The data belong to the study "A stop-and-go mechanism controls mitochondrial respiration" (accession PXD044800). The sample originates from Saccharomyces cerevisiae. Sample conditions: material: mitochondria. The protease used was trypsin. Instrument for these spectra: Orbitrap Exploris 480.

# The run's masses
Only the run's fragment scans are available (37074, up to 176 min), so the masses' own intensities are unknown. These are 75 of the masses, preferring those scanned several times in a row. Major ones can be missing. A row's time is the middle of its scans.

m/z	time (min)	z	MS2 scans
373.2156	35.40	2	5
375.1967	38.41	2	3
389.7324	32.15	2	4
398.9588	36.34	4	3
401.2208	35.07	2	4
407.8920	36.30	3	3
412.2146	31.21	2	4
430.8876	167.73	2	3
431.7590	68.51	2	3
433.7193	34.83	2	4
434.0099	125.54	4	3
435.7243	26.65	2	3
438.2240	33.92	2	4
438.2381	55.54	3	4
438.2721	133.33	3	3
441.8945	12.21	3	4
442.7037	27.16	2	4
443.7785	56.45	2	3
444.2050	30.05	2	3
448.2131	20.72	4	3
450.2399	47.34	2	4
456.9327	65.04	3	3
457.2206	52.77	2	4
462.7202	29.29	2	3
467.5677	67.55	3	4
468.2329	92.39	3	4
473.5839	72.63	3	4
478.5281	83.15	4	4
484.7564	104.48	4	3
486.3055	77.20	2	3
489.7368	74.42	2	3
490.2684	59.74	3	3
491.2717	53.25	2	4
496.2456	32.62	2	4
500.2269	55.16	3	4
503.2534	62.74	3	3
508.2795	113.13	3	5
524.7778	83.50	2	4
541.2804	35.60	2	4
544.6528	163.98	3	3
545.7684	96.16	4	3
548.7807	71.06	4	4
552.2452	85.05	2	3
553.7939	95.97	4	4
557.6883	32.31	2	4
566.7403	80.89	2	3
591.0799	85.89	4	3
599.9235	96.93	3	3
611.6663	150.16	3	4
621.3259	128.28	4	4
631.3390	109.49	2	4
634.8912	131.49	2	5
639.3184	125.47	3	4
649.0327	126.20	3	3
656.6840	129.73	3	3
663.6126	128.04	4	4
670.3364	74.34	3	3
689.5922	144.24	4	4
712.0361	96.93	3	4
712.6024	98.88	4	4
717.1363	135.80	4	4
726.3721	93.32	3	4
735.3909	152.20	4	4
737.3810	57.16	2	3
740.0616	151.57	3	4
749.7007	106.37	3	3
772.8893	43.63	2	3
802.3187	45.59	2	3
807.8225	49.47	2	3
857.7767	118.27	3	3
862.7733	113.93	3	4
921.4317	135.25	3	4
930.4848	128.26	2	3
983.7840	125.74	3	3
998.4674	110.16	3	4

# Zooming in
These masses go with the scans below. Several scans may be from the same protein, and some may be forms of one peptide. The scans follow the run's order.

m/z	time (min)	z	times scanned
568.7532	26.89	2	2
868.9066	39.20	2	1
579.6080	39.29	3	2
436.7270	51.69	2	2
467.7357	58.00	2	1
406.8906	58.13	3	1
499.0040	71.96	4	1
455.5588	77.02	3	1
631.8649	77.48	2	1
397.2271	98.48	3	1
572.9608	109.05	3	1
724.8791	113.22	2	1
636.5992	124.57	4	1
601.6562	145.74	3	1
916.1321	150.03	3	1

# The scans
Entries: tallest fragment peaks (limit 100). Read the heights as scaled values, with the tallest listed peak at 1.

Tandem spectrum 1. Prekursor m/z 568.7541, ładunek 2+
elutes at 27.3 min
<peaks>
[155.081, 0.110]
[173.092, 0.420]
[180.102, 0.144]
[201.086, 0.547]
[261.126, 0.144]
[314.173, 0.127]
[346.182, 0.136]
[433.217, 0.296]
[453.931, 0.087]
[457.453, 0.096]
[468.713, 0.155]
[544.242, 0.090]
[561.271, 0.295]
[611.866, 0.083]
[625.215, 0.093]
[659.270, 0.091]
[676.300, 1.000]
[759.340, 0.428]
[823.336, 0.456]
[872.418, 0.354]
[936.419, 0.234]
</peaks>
Fragment assignments: 346.182 y3; 433.217 y4; 561.271 y5; 676.300 y6; 823.336 y7; 936.419 y8; 468.713 y8^2; 201.086 b2; 314.173 b3; 544.242 y5-NH3; 659.270 y6-NH3; 759.340 y7-CH4SO; 872.418 y8-CH4SO; 173.092 a2; 261.126 internal LM(ox)
Leading candidate: AELM(ox)DQSGNR
Probability: 99%
Not ruled out: none
Source protein: Uncharacterized mitochondrial membrane protein FMP10 (FMP10, P40098)

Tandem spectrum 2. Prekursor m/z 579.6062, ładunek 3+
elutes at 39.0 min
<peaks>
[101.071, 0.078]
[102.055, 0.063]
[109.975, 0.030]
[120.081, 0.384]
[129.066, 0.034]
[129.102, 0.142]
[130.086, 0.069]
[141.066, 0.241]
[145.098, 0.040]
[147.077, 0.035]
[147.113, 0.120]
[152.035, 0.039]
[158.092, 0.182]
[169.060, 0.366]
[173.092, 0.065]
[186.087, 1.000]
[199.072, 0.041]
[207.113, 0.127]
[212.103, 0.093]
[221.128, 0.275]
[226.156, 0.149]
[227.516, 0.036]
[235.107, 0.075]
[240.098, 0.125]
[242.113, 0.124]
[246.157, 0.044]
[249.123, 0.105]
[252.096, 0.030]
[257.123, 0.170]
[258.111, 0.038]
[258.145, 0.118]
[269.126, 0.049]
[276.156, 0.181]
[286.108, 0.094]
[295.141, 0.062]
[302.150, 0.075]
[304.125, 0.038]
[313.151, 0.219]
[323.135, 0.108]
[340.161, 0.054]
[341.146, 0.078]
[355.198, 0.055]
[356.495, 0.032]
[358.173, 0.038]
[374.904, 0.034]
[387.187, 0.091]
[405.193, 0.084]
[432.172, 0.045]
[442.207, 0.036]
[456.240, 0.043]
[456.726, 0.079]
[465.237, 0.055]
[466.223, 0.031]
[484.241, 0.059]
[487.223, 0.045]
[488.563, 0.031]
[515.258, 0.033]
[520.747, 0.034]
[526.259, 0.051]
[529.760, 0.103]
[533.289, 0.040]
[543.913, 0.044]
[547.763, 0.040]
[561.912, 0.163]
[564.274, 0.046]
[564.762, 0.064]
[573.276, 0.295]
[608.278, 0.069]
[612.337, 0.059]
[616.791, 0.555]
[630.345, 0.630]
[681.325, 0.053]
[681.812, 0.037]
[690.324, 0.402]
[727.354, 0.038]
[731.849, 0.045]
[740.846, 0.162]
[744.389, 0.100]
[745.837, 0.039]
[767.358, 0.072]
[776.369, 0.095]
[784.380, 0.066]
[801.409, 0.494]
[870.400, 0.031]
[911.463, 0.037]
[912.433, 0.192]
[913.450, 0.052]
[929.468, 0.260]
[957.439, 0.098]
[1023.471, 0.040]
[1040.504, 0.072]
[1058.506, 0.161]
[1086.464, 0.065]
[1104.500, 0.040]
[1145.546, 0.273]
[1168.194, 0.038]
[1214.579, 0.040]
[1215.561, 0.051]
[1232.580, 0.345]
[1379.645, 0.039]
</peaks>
Fragment assignments: 147.113 y1; 276.156 y2; 405.193 y3; 533.289 y4; 630.345 y5; 744.389 y6; 801.409 y7; 929.468 y8; 465.237 y8^2; 1058.506 y9; 529.760 y9^2; 1145.546 y10; 573.276 y10^2; 1232.580 y11; 616.791 y11^2; 1379.645 y12; 690.324 y12^2; 740.846 y13^2; 776.369 y14^2; 186.087 b2; 257.123 b3; 358.173 b4; 129.102 y1-H2O; 130.086 y1-NH3; 258.145 y2-H2O; 387.187 y3-H2O; 612.337 y5-H2O; 727.354 y6-NH3; 784.380 y7-NH3; 911.463 y8-H2O; 912.433 y8-NH3; 456.726 y8-NH3^2; 1040.504 y9-H2O; 520.747 y9-H2O^2; 564.274 y10-H2O^2; 564.762 y10-NH3^2; 1214.579 y11-H2O; 1215.561 y11-NH3; 608.278 y11-NH3^2; 681.325 y12-H2O^2; 681.812 y12-NH3^2; 731.849 y13-H2O^2; 767.358 y14-H2O^2; 169.060 b2-NH3; 240.098 b3-NH3; 340.161 b4-H2O; 341.146 b4-NH3; 487.223 b5-H2O; 158.092 a2; 145.098 internal AT-CO; 173.092 internal AT; 207.113 internal FS-CO; 212.103 internal NP; 221.128 internal TF-CO; 226.156 internal PK; 235.107 internal FS; 249.123 internal TF; 269.126 internal GNP; 355.198 internal PKE; 432.172 internal SSEQ; 484.241 internal PKEE; 101.071 imm Q; 102.055 imm E; 120.081 imm F
Leading candidate: ANATFSSEQGNPKEEK
Probability: 99%
Not ruled out: none
Source protein: Uncharacterized mitochondrial membrane protein FMP10 (FMP10, P40098)

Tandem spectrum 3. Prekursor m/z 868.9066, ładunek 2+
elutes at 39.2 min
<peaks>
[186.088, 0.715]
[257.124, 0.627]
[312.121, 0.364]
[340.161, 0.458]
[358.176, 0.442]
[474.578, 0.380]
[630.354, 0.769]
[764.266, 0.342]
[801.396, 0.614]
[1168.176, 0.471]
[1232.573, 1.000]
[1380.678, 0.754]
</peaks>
Same neutral mass as scan 2, at another charge and at about the same time. Recurring here: that scan's b2, b3, b4, y5, y7 and y11.
Fragment assignments: 630.354 y5; 801.396 y7; 1232.573 y11; 186.088 b2; 257.124 b3; 358.176 b4; 340.161 b4-H2O
Leading candidate: ANATFSSEQGNPKEEK
Probability: 90%
Not ruled out: none
Source protein: Uncharacterized mitochondrial membrane protein FMP10 (FMP10, P40098)

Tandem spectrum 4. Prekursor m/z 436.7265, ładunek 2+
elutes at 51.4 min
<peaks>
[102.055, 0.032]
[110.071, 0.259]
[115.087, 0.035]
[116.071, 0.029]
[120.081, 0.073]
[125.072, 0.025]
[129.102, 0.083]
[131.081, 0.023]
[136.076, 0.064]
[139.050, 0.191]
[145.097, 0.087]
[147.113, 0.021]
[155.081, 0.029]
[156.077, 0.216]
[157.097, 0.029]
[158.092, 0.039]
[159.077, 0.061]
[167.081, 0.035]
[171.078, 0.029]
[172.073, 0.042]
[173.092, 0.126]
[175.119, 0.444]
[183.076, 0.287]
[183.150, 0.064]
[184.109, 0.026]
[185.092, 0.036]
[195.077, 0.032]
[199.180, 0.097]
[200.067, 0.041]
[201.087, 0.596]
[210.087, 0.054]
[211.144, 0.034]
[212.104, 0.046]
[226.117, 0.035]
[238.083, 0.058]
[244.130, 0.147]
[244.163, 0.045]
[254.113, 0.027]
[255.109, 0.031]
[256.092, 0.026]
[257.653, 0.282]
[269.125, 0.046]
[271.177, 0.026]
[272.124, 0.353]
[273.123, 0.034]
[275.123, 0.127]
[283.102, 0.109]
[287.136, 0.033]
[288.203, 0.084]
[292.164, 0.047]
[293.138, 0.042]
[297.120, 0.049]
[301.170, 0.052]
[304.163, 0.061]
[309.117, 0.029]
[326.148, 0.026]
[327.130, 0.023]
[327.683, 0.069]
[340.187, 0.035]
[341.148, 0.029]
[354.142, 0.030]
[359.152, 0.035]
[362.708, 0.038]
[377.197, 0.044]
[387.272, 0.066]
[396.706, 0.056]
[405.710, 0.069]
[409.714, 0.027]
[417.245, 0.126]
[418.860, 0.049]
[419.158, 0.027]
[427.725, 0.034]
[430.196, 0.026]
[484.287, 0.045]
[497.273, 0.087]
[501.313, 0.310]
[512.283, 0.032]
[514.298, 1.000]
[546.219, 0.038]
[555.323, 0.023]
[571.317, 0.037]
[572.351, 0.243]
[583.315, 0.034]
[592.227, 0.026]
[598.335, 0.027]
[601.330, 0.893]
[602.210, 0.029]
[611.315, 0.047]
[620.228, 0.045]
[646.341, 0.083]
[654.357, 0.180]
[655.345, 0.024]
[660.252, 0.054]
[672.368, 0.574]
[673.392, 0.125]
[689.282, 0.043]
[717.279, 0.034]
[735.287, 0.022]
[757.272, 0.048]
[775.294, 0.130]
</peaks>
Fragment assignments: -
Leading candidate: unidentified

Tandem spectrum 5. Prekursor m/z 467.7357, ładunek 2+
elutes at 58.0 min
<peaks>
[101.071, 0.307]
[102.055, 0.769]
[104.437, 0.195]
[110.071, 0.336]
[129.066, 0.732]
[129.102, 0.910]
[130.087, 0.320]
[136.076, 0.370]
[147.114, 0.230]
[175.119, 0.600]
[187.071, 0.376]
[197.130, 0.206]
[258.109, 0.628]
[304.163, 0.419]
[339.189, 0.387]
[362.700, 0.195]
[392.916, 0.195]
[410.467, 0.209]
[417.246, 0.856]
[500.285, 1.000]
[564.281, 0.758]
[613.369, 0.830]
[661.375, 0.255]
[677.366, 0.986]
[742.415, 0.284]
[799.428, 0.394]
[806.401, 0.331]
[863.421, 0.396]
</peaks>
Fragment assignments: 175.119 y1; 304.163 y2; 417.246 y3; 564.281 y4; 677.366 y5; 339.189 y5^2; 806.401 y6; 863.421 y7; 129.066 b2; 258.109 b3; 500.285 y4-CH4SO; 613.369 y5-CH4SO; 742.415 y6-CH4SO; 799.428 y7-CH4SO; 101.071 a2; 187.071 internal GE; 102.055 imm E
Leading candidate: AGELM(ox)IER
Probability: 99%
Not ruled out: none
Source protein: ABC1 family protein YPL109C, mitochondrial (YPL109C, Q02981)

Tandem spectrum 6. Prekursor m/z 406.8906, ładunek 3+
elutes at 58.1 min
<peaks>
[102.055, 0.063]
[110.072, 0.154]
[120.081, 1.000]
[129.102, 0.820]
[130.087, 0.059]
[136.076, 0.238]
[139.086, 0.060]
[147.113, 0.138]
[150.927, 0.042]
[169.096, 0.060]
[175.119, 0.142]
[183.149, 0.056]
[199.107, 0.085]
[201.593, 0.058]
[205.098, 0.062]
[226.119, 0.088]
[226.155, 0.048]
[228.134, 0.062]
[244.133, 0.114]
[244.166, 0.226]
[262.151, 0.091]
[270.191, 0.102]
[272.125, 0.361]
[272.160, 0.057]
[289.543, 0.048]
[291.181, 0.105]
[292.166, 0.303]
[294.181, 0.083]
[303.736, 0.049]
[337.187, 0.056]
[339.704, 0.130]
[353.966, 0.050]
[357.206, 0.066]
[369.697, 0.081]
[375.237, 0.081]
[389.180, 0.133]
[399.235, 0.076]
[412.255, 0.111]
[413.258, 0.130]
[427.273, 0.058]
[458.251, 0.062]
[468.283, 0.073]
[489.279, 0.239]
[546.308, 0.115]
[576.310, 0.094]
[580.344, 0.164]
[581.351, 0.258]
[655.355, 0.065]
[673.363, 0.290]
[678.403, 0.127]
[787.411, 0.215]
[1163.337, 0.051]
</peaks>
Fragment assignments: 175.119 y1; 262.151 y2; 375.237 y3; 489.279 y4; 576.310 y5; 673.363 y6; 337.187 y6^2; 787.411 y7; 458.251 y8^2; 205.098 b2; 546.308 b5; 655.355 y6-H2O; 399.235 internal GVKN; 120.081 imm F
Leading candidate: FGVKNPSNLSR
Probability: 99%
Not ruled out: none
Source protein: Mitochondrial inner membrane protease subunit 2 (IMP2, P46972)

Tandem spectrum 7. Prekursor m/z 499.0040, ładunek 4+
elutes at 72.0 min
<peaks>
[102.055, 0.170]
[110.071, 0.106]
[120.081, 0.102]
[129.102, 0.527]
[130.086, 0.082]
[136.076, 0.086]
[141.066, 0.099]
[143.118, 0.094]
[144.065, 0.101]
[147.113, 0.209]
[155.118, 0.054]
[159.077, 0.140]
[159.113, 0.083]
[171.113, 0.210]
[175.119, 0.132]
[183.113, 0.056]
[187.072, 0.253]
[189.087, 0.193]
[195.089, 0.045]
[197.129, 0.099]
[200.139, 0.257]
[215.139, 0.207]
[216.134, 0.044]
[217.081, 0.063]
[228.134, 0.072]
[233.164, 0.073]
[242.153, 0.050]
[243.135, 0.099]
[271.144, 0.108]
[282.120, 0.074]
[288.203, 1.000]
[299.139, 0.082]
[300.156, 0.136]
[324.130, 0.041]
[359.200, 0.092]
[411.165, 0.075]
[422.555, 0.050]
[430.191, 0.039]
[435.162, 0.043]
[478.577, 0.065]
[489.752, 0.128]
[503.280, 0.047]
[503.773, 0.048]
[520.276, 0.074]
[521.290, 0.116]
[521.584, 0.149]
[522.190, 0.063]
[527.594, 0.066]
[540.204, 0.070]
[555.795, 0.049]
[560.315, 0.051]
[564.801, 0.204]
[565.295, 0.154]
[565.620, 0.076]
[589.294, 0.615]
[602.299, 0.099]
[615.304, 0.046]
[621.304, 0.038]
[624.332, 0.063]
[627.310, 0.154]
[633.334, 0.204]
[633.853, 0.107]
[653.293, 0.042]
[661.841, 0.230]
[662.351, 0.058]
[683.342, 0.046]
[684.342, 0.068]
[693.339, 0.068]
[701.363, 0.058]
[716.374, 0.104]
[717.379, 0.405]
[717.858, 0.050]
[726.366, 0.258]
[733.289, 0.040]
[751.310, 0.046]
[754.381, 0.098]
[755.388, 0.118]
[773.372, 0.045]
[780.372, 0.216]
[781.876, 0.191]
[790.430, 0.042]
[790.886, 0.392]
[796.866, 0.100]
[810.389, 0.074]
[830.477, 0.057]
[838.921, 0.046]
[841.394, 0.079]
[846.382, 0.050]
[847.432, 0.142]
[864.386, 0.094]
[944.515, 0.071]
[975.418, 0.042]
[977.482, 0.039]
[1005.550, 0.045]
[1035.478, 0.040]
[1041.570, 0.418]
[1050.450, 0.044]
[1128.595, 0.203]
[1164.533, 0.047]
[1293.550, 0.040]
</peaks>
Fragment assignments: 175.119 y1; 288.203 y2; 589.294 y5; 717.379 y6; 359.200 y6^2; 830.477 y7; 944.515 y8; 1041.570 y9; 521.290 y9^2; 1128.595 y10; 564.801 y10^2; 633.334 y11^2; 422.555 y11^3; 661.841 y12^2; 726.366 y13^2; 790.886 y14^2; 527.594 y14^3; 847.432 y15^2; 565.295 y15^3; 627.310 y17^3; 171.113 b2; 300.156 b3; 555.795 y10-H2O^2; 624.332 y11-H2O^2; 717.858 y13-NH3^2; 781.876 y14-H2O^2; 838.921 y15-NH3^2; 143.118 a2; 159.077 internal GE-CO; 187.072 internal GE; 195.089 internal GH; 200.139 internal NI-CO; 215.139 internal EI-CO; 228.134 internal NI; 243.135 internal EI; 282.120 internal GHS; 324.130 internal EGH; 411.165 internal EGHS; 430.191 internal KGED; 102.055 imm E; 110.071 imm H
Leading candidate: LGEIEEGHSPNIKGEDLR
Probability: 99%
Not ruled out: none
Source protein: Altered inheritance of mitochondria protein 39, mitochondrial (AIM39, Q08223)

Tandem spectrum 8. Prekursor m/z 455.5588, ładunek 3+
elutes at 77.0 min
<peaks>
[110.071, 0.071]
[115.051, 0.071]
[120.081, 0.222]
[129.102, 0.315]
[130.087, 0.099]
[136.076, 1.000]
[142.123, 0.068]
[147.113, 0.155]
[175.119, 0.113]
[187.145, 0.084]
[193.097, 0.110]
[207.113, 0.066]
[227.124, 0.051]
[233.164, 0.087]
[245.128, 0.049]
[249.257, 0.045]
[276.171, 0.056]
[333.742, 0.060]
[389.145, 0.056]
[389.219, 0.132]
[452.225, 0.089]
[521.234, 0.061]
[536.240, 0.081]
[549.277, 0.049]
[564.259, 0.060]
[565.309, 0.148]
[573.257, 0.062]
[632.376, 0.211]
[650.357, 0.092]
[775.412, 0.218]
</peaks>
Fragment assignments: -
Leading candidate: none found

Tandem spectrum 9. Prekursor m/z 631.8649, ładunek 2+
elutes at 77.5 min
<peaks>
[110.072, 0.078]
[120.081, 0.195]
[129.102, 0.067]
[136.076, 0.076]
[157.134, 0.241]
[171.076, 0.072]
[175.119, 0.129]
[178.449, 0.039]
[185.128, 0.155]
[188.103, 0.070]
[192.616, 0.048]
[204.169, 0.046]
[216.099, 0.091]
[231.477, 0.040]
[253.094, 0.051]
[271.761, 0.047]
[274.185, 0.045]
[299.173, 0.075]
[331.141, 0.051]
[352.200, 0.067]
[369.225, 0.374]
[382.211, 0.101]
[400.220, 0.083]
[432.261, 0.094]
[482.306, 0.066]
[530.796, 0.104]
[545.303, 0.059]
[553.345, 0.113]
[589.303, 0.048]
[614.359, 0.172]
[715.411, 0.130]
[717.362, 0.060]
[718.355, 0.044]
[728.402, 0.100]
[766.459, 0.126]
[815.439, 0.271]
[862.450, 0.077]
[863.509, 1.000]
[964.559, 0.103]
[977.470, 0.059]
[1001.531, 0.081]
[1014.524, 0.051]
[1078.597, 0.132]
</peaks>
Fragment assignments: 175.119 y1; 369.225 y3; 482.306 y4; 553.345 y5; 766.459 y8; 863.509 y9; 432.261 y9^2; 964.559 y10; 1078.597 y11; 185.128 b2; 299.173 b3; 400.220 b4; 352.200 y3-NH3; 530.796 y11-H2O^2; 382.211 b4-H2O; 157.134 a2; 188.103 internal NT-CO; 216.099 internal NT
Leading candidate: ALNTPGGVAIPPR
Probability: 99%
Not ruled out: none
Source protein: Uncharacterized mitochondrial membrane protein FMP10 (FMP10, P40098)

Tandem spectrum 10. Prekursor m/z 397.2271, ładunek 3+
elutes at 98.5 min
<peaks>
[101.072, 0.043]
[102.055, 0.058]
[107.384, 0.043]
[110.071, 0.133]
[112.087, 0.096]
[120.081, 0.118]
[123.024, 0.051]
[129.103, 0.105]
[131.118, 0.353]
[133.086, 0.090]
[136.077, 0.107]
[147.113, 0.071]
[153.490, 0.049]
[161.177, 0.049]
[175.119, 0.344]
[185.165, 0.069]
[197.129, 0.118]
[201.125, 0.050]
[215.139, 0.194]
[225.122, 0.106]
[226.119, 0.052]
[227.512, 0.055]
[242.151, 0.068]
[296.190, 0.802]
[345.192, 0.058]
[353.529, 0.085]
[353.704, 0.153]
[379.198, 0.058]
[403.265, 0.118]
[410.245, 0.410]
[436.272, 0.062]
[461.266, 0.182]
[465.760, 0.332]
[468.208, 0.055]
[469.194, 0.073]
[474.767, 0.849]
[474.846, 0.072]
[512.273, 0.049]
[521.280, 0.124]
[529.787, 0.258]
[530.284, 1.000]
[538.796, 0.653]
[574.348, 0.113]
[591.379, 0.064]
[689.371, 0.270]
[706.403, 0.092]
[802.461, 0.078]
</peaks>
Fragment assignments: 175.119 y1; 591.379 y4; 296.190 y4^2; 706.403 y5; 353.704 y5^2; 410.245 y6^2; 474.767 y7^2; 538.796 y8^2; 242.151 b2; 461.266 y3-NH3; 574.348 y4-NH3; 689.371 y5-NH3; 345.192 y5-NH3^2; 802.461 y6-NH3; 465.760 y7-H2O^2; 529.787 y8-H2O^2; 530.284 y8-NH3^2; 225.122 b2-NH3; 101.072 imm Q; 102.055 imm E; 112.087 imm R-NH3; 120.081 imm F
Leading candidate: LQEIDLFRR
Probability: 99%
Not ruled out: none
Source protein: Altered inheritance of mitochondria protein 39, mitochondrial (AIM39, Q08223)

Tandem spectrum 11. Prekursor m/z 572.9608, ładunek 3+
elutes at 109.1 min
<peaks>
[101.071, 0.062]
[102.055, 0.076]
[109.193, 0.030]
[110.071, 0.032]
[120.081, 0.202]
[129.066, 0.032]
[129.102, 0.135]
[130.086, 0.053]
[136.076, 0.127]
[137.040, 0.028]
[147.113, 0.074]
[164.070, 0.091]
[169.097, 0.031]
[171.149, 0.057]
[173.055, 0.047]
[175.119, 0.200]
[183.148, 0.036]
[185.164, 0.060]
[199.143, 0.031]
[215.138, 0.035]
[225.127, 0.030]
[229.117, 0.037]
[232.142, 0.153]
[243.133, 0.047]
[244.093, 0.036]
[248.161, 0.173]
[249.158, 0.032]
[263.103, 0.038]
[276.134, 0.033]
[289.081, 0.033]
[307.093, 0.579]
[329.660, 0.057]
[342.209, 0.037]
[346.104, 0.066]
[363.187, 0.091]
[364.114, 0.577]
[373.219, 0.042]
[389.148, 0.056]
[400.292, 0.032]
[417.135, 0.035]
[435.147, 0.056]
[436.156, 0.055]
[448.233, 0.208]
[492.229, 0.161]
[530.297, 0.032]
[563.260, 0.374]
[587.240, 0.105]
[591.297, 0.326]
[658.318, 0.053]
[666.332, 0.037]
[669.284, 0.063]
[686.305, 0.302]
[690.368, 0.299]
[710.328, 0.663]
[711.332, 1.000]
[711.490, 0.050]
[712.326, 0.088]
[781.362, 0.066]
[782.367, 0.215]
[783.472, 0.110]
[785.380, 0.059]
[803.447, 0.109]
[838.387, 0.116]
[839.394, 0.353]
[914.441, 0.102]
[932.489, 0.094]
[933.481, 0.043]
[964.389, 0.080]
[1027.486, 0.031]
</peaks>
Fragment assignments: 147.113 y1; 248.161 y2; 363.187 y3; 492.229 y4; 591.297 y5; 690.368 y6; 803.447 y7; 932.489 y8; 587.240 b5; 686.305 b6; 785.380 b7; 1027.486 b9; 129.102 y1-H2O; 130.086 y1-NH3; 669.284 b6-NH3; 658.318 a6; 102.055 imm E
Leading candidate: NDDKNVVEIVVEDTK
Probability: 99%
Not ruled out: none
Source protein: Dihydrolipoyl dehydrogenase, mitochondrial (LPD1, P09624)

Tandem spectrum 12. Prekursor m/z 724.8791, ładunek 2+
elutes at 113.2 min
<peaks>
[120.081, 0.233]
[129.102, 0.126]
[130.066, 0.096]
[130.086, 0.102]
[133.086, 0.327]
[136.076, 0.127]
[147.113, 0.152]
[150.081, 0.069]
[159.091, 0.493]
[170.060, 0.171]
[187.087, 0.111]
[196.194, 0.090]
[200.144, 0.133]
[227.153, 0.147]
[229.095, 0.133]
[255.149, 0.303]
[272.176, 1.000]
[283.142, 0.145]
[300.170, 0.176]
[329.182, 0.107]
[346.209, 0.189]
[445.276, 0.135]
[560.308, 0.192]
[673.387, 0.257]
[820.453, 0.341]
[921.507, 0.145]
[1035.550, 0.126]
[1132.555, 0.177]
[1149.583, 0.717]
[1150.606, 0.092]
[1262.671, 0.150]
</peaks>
Fragment assignments: 147.113 y1; 346.209 y3; 445.276 y4; 560.308 y5; 673.387 y6; 820.453 y7; 921.507 y8; 1035.550 y9; 1149.583 y10; 1262.671 y11; 300.170 b2; 129.102 y1-H2O; 130.086 y1-NH3; 329.182 y3-NH3; 1132.555 y10-NH3; 272.176 a2; 120.081 imm F; 159.091 imm W
Leading candidate: WINNTFLDVQAK
Probability: 99%
Not ruled out: none
Source protein: Mitochondrial inner membrane protease subunit 1 (IMP1, P28627)

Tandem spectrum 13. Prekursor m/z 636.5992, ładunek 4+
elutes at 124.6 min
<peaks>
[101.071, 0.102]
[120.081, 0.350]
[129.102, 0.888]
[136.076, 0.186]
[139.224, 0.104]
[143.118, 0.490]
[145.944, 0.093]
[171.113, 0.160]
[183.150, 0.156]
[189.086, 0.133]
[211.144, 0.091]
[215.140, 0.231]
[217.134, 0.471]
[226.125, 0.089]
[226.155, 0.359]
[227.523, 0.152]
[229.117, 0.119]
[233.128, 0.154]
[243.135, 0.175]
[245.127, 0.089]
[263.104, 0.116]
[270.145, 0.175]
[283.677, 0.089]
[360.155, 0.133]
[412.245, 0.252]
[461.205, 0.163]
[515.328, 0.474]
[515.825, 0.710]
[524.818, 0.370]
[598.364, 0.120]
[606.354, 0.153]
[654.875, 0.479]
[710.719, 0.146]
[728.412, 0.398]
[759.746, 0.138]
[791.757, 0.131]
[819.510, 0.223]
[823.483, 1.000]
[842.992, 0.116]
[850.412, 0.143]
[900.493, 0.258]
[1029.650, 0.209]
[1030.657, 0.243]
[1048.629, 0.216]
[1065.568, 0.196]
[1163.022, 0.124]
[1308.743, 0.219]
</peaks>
Fragment assignments: 598.364 y5; 823.483 y7; 412.245 y7^2; 1048.629 y9; 524.818 y9^2; 606.354 y10^2; 1308.743 y11; 654.875 y11^2; 728.412 y12^2; 842.992 y14^2; 900.493 y15^2; 791.757 y20^3; 171.113 b2; 143.118 a2; 183.150 internal LP-CO; 211.144 internal LP; 215.140 internal TI; 217.134 internal PF-CO; 226.155 internal PK; 229.117 internal ID; 245.127 internal PF; 263.104 internal FD; 360.155 internal PFD; 461.205 internal PFDT; 101.071 imm Q; 120.081 imm F; 136.076 imm Y
Leading candidate: GLPFDTIDTKFPYPKPQVNLPR
Probability: 90%
Not ruled out: none
Source protein: Mitochondrial inner membrane protease subunit 2 (IMP2, P46972)

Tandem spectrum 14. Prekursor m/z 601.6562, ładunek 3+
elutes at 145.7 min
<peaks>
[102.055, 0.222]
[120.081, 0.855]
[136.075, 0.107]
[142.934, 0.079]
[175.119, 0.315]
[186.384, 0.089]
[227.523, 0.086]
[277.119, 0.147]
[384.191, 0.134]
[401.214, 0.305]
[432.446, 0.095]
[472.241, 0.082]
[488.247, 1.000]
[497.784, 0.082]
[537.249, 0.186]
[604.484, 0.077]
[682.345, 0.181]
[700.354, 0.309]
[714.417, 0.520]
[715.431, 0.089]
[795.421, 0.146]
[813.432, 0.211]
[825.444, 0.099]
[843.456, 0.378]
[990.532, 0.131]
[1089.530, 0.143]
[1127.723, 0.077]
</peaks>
Fragment assignments: 175.119 y1; 401.214 y3; 488.247 y4; 714.417 y6; 843.456 y7; 990.532 y8; 700.354 b7; 813.432 b8; 1089.530 b10; 384.191 y3-NH3; 825.444 y7-H2O; 682.345 b7-H2O; 795.421 b8-H2O; 277.119 internal FE; 102.055 imm E; 120.081 imm F
Leading candidate: IGLETADLFEIISPER
Probability: 90%
Not ruled out: none
Source protein: Altered inheritance of mitochondria protein 39, mitochondrial (AIM39, Q08223)

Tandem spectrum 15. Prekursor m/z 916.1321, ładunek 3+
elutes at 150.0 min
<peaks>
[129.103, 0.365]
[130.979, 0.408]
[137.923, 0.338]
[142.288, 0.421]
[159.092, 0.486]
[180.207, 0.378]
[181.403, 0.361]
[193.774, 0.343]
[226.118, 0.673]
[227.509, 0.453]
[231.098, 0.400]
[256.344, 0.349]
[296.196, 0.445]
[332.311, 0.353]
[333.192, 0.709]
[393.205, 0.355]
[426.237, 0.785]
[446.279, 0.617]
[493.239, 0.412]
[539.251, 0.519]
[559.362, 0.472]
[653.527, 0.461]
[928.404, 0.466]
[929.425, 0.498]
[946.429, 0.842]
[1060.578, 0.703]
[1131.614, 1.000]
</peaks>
Fragment assignments: 333.192 y2; 446.279 y3; 559.362 y4; 1060.578 y8; 1131.614 y9; 946.429 b9; 129.103 y1-H2O; 928.404 b9-H2O; 426.237 internal PTLN; 159.092 imm W
Leading candidate: GTSM(ox)QPTLNPQTETLATDWVLLWK
Probability: 90%
Not ruled out: none
Source protein: Mitochondrial inner membrane protease subunit 2 (IMP2, P46972)

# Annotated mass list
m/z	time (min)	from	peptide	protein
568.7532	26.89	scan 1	AELM(ox)DQSGNR	FMP10
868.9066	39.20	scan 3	ANATFSSEQGNPKEEK	FMP10
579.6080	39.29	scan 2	ANATFSSEQGNPKEEK	FMP10
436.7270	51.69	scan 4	unknown	-
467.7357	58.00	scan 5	AGELM(ox)IER	YPL109C
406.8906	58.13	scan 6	FGVKNPSNLSR	IMP2
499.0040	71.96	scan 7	LGEIEEGHSPNIKGEDLR	AIM39
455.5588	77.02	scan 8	unknown	-
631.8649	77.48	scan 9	ALNTPGGVAIPPR	FMP10
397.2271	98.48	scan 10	LQEIDLFRR	AIM39
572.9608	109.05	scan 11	NDDKNVVEIVVEDTK	LPD1
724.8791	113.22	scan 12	WINNTFLDVQAK	IMP1
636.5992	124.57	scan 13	GLPFDTIDTKFPYPKPQVNLPR	IMP2
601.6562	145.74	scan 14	IGLETADLFEIISPER	AIM39
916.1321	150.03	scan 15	GTSM(ox)QPTLNPQTETLATDWVLLWK	IMP2

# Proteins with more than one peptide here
- Scans 1, 2, 3 and 9: 3 peptides of Uncharacterized mitochondrial membrane protein FMP10 (FMP10, P40098). These scans cover residues 111-123, 215-224 and 229-244 of its 244 residues.
- Scans 6, 13 and 15: 3 peptides of Mitochondrial inner membrane protease subunit 2 (IMP2, P46972). These scans cover residues 39-73 and 95-116 of its 177 residues.
- Scans 7, 10 and 14: 3 peptides of Altered inheritance of mitochondria protein 39, mitochondrial (AIM39, Q08223). These scans cover residues 123-140, 307-322 and 368-376 of its 395 residues.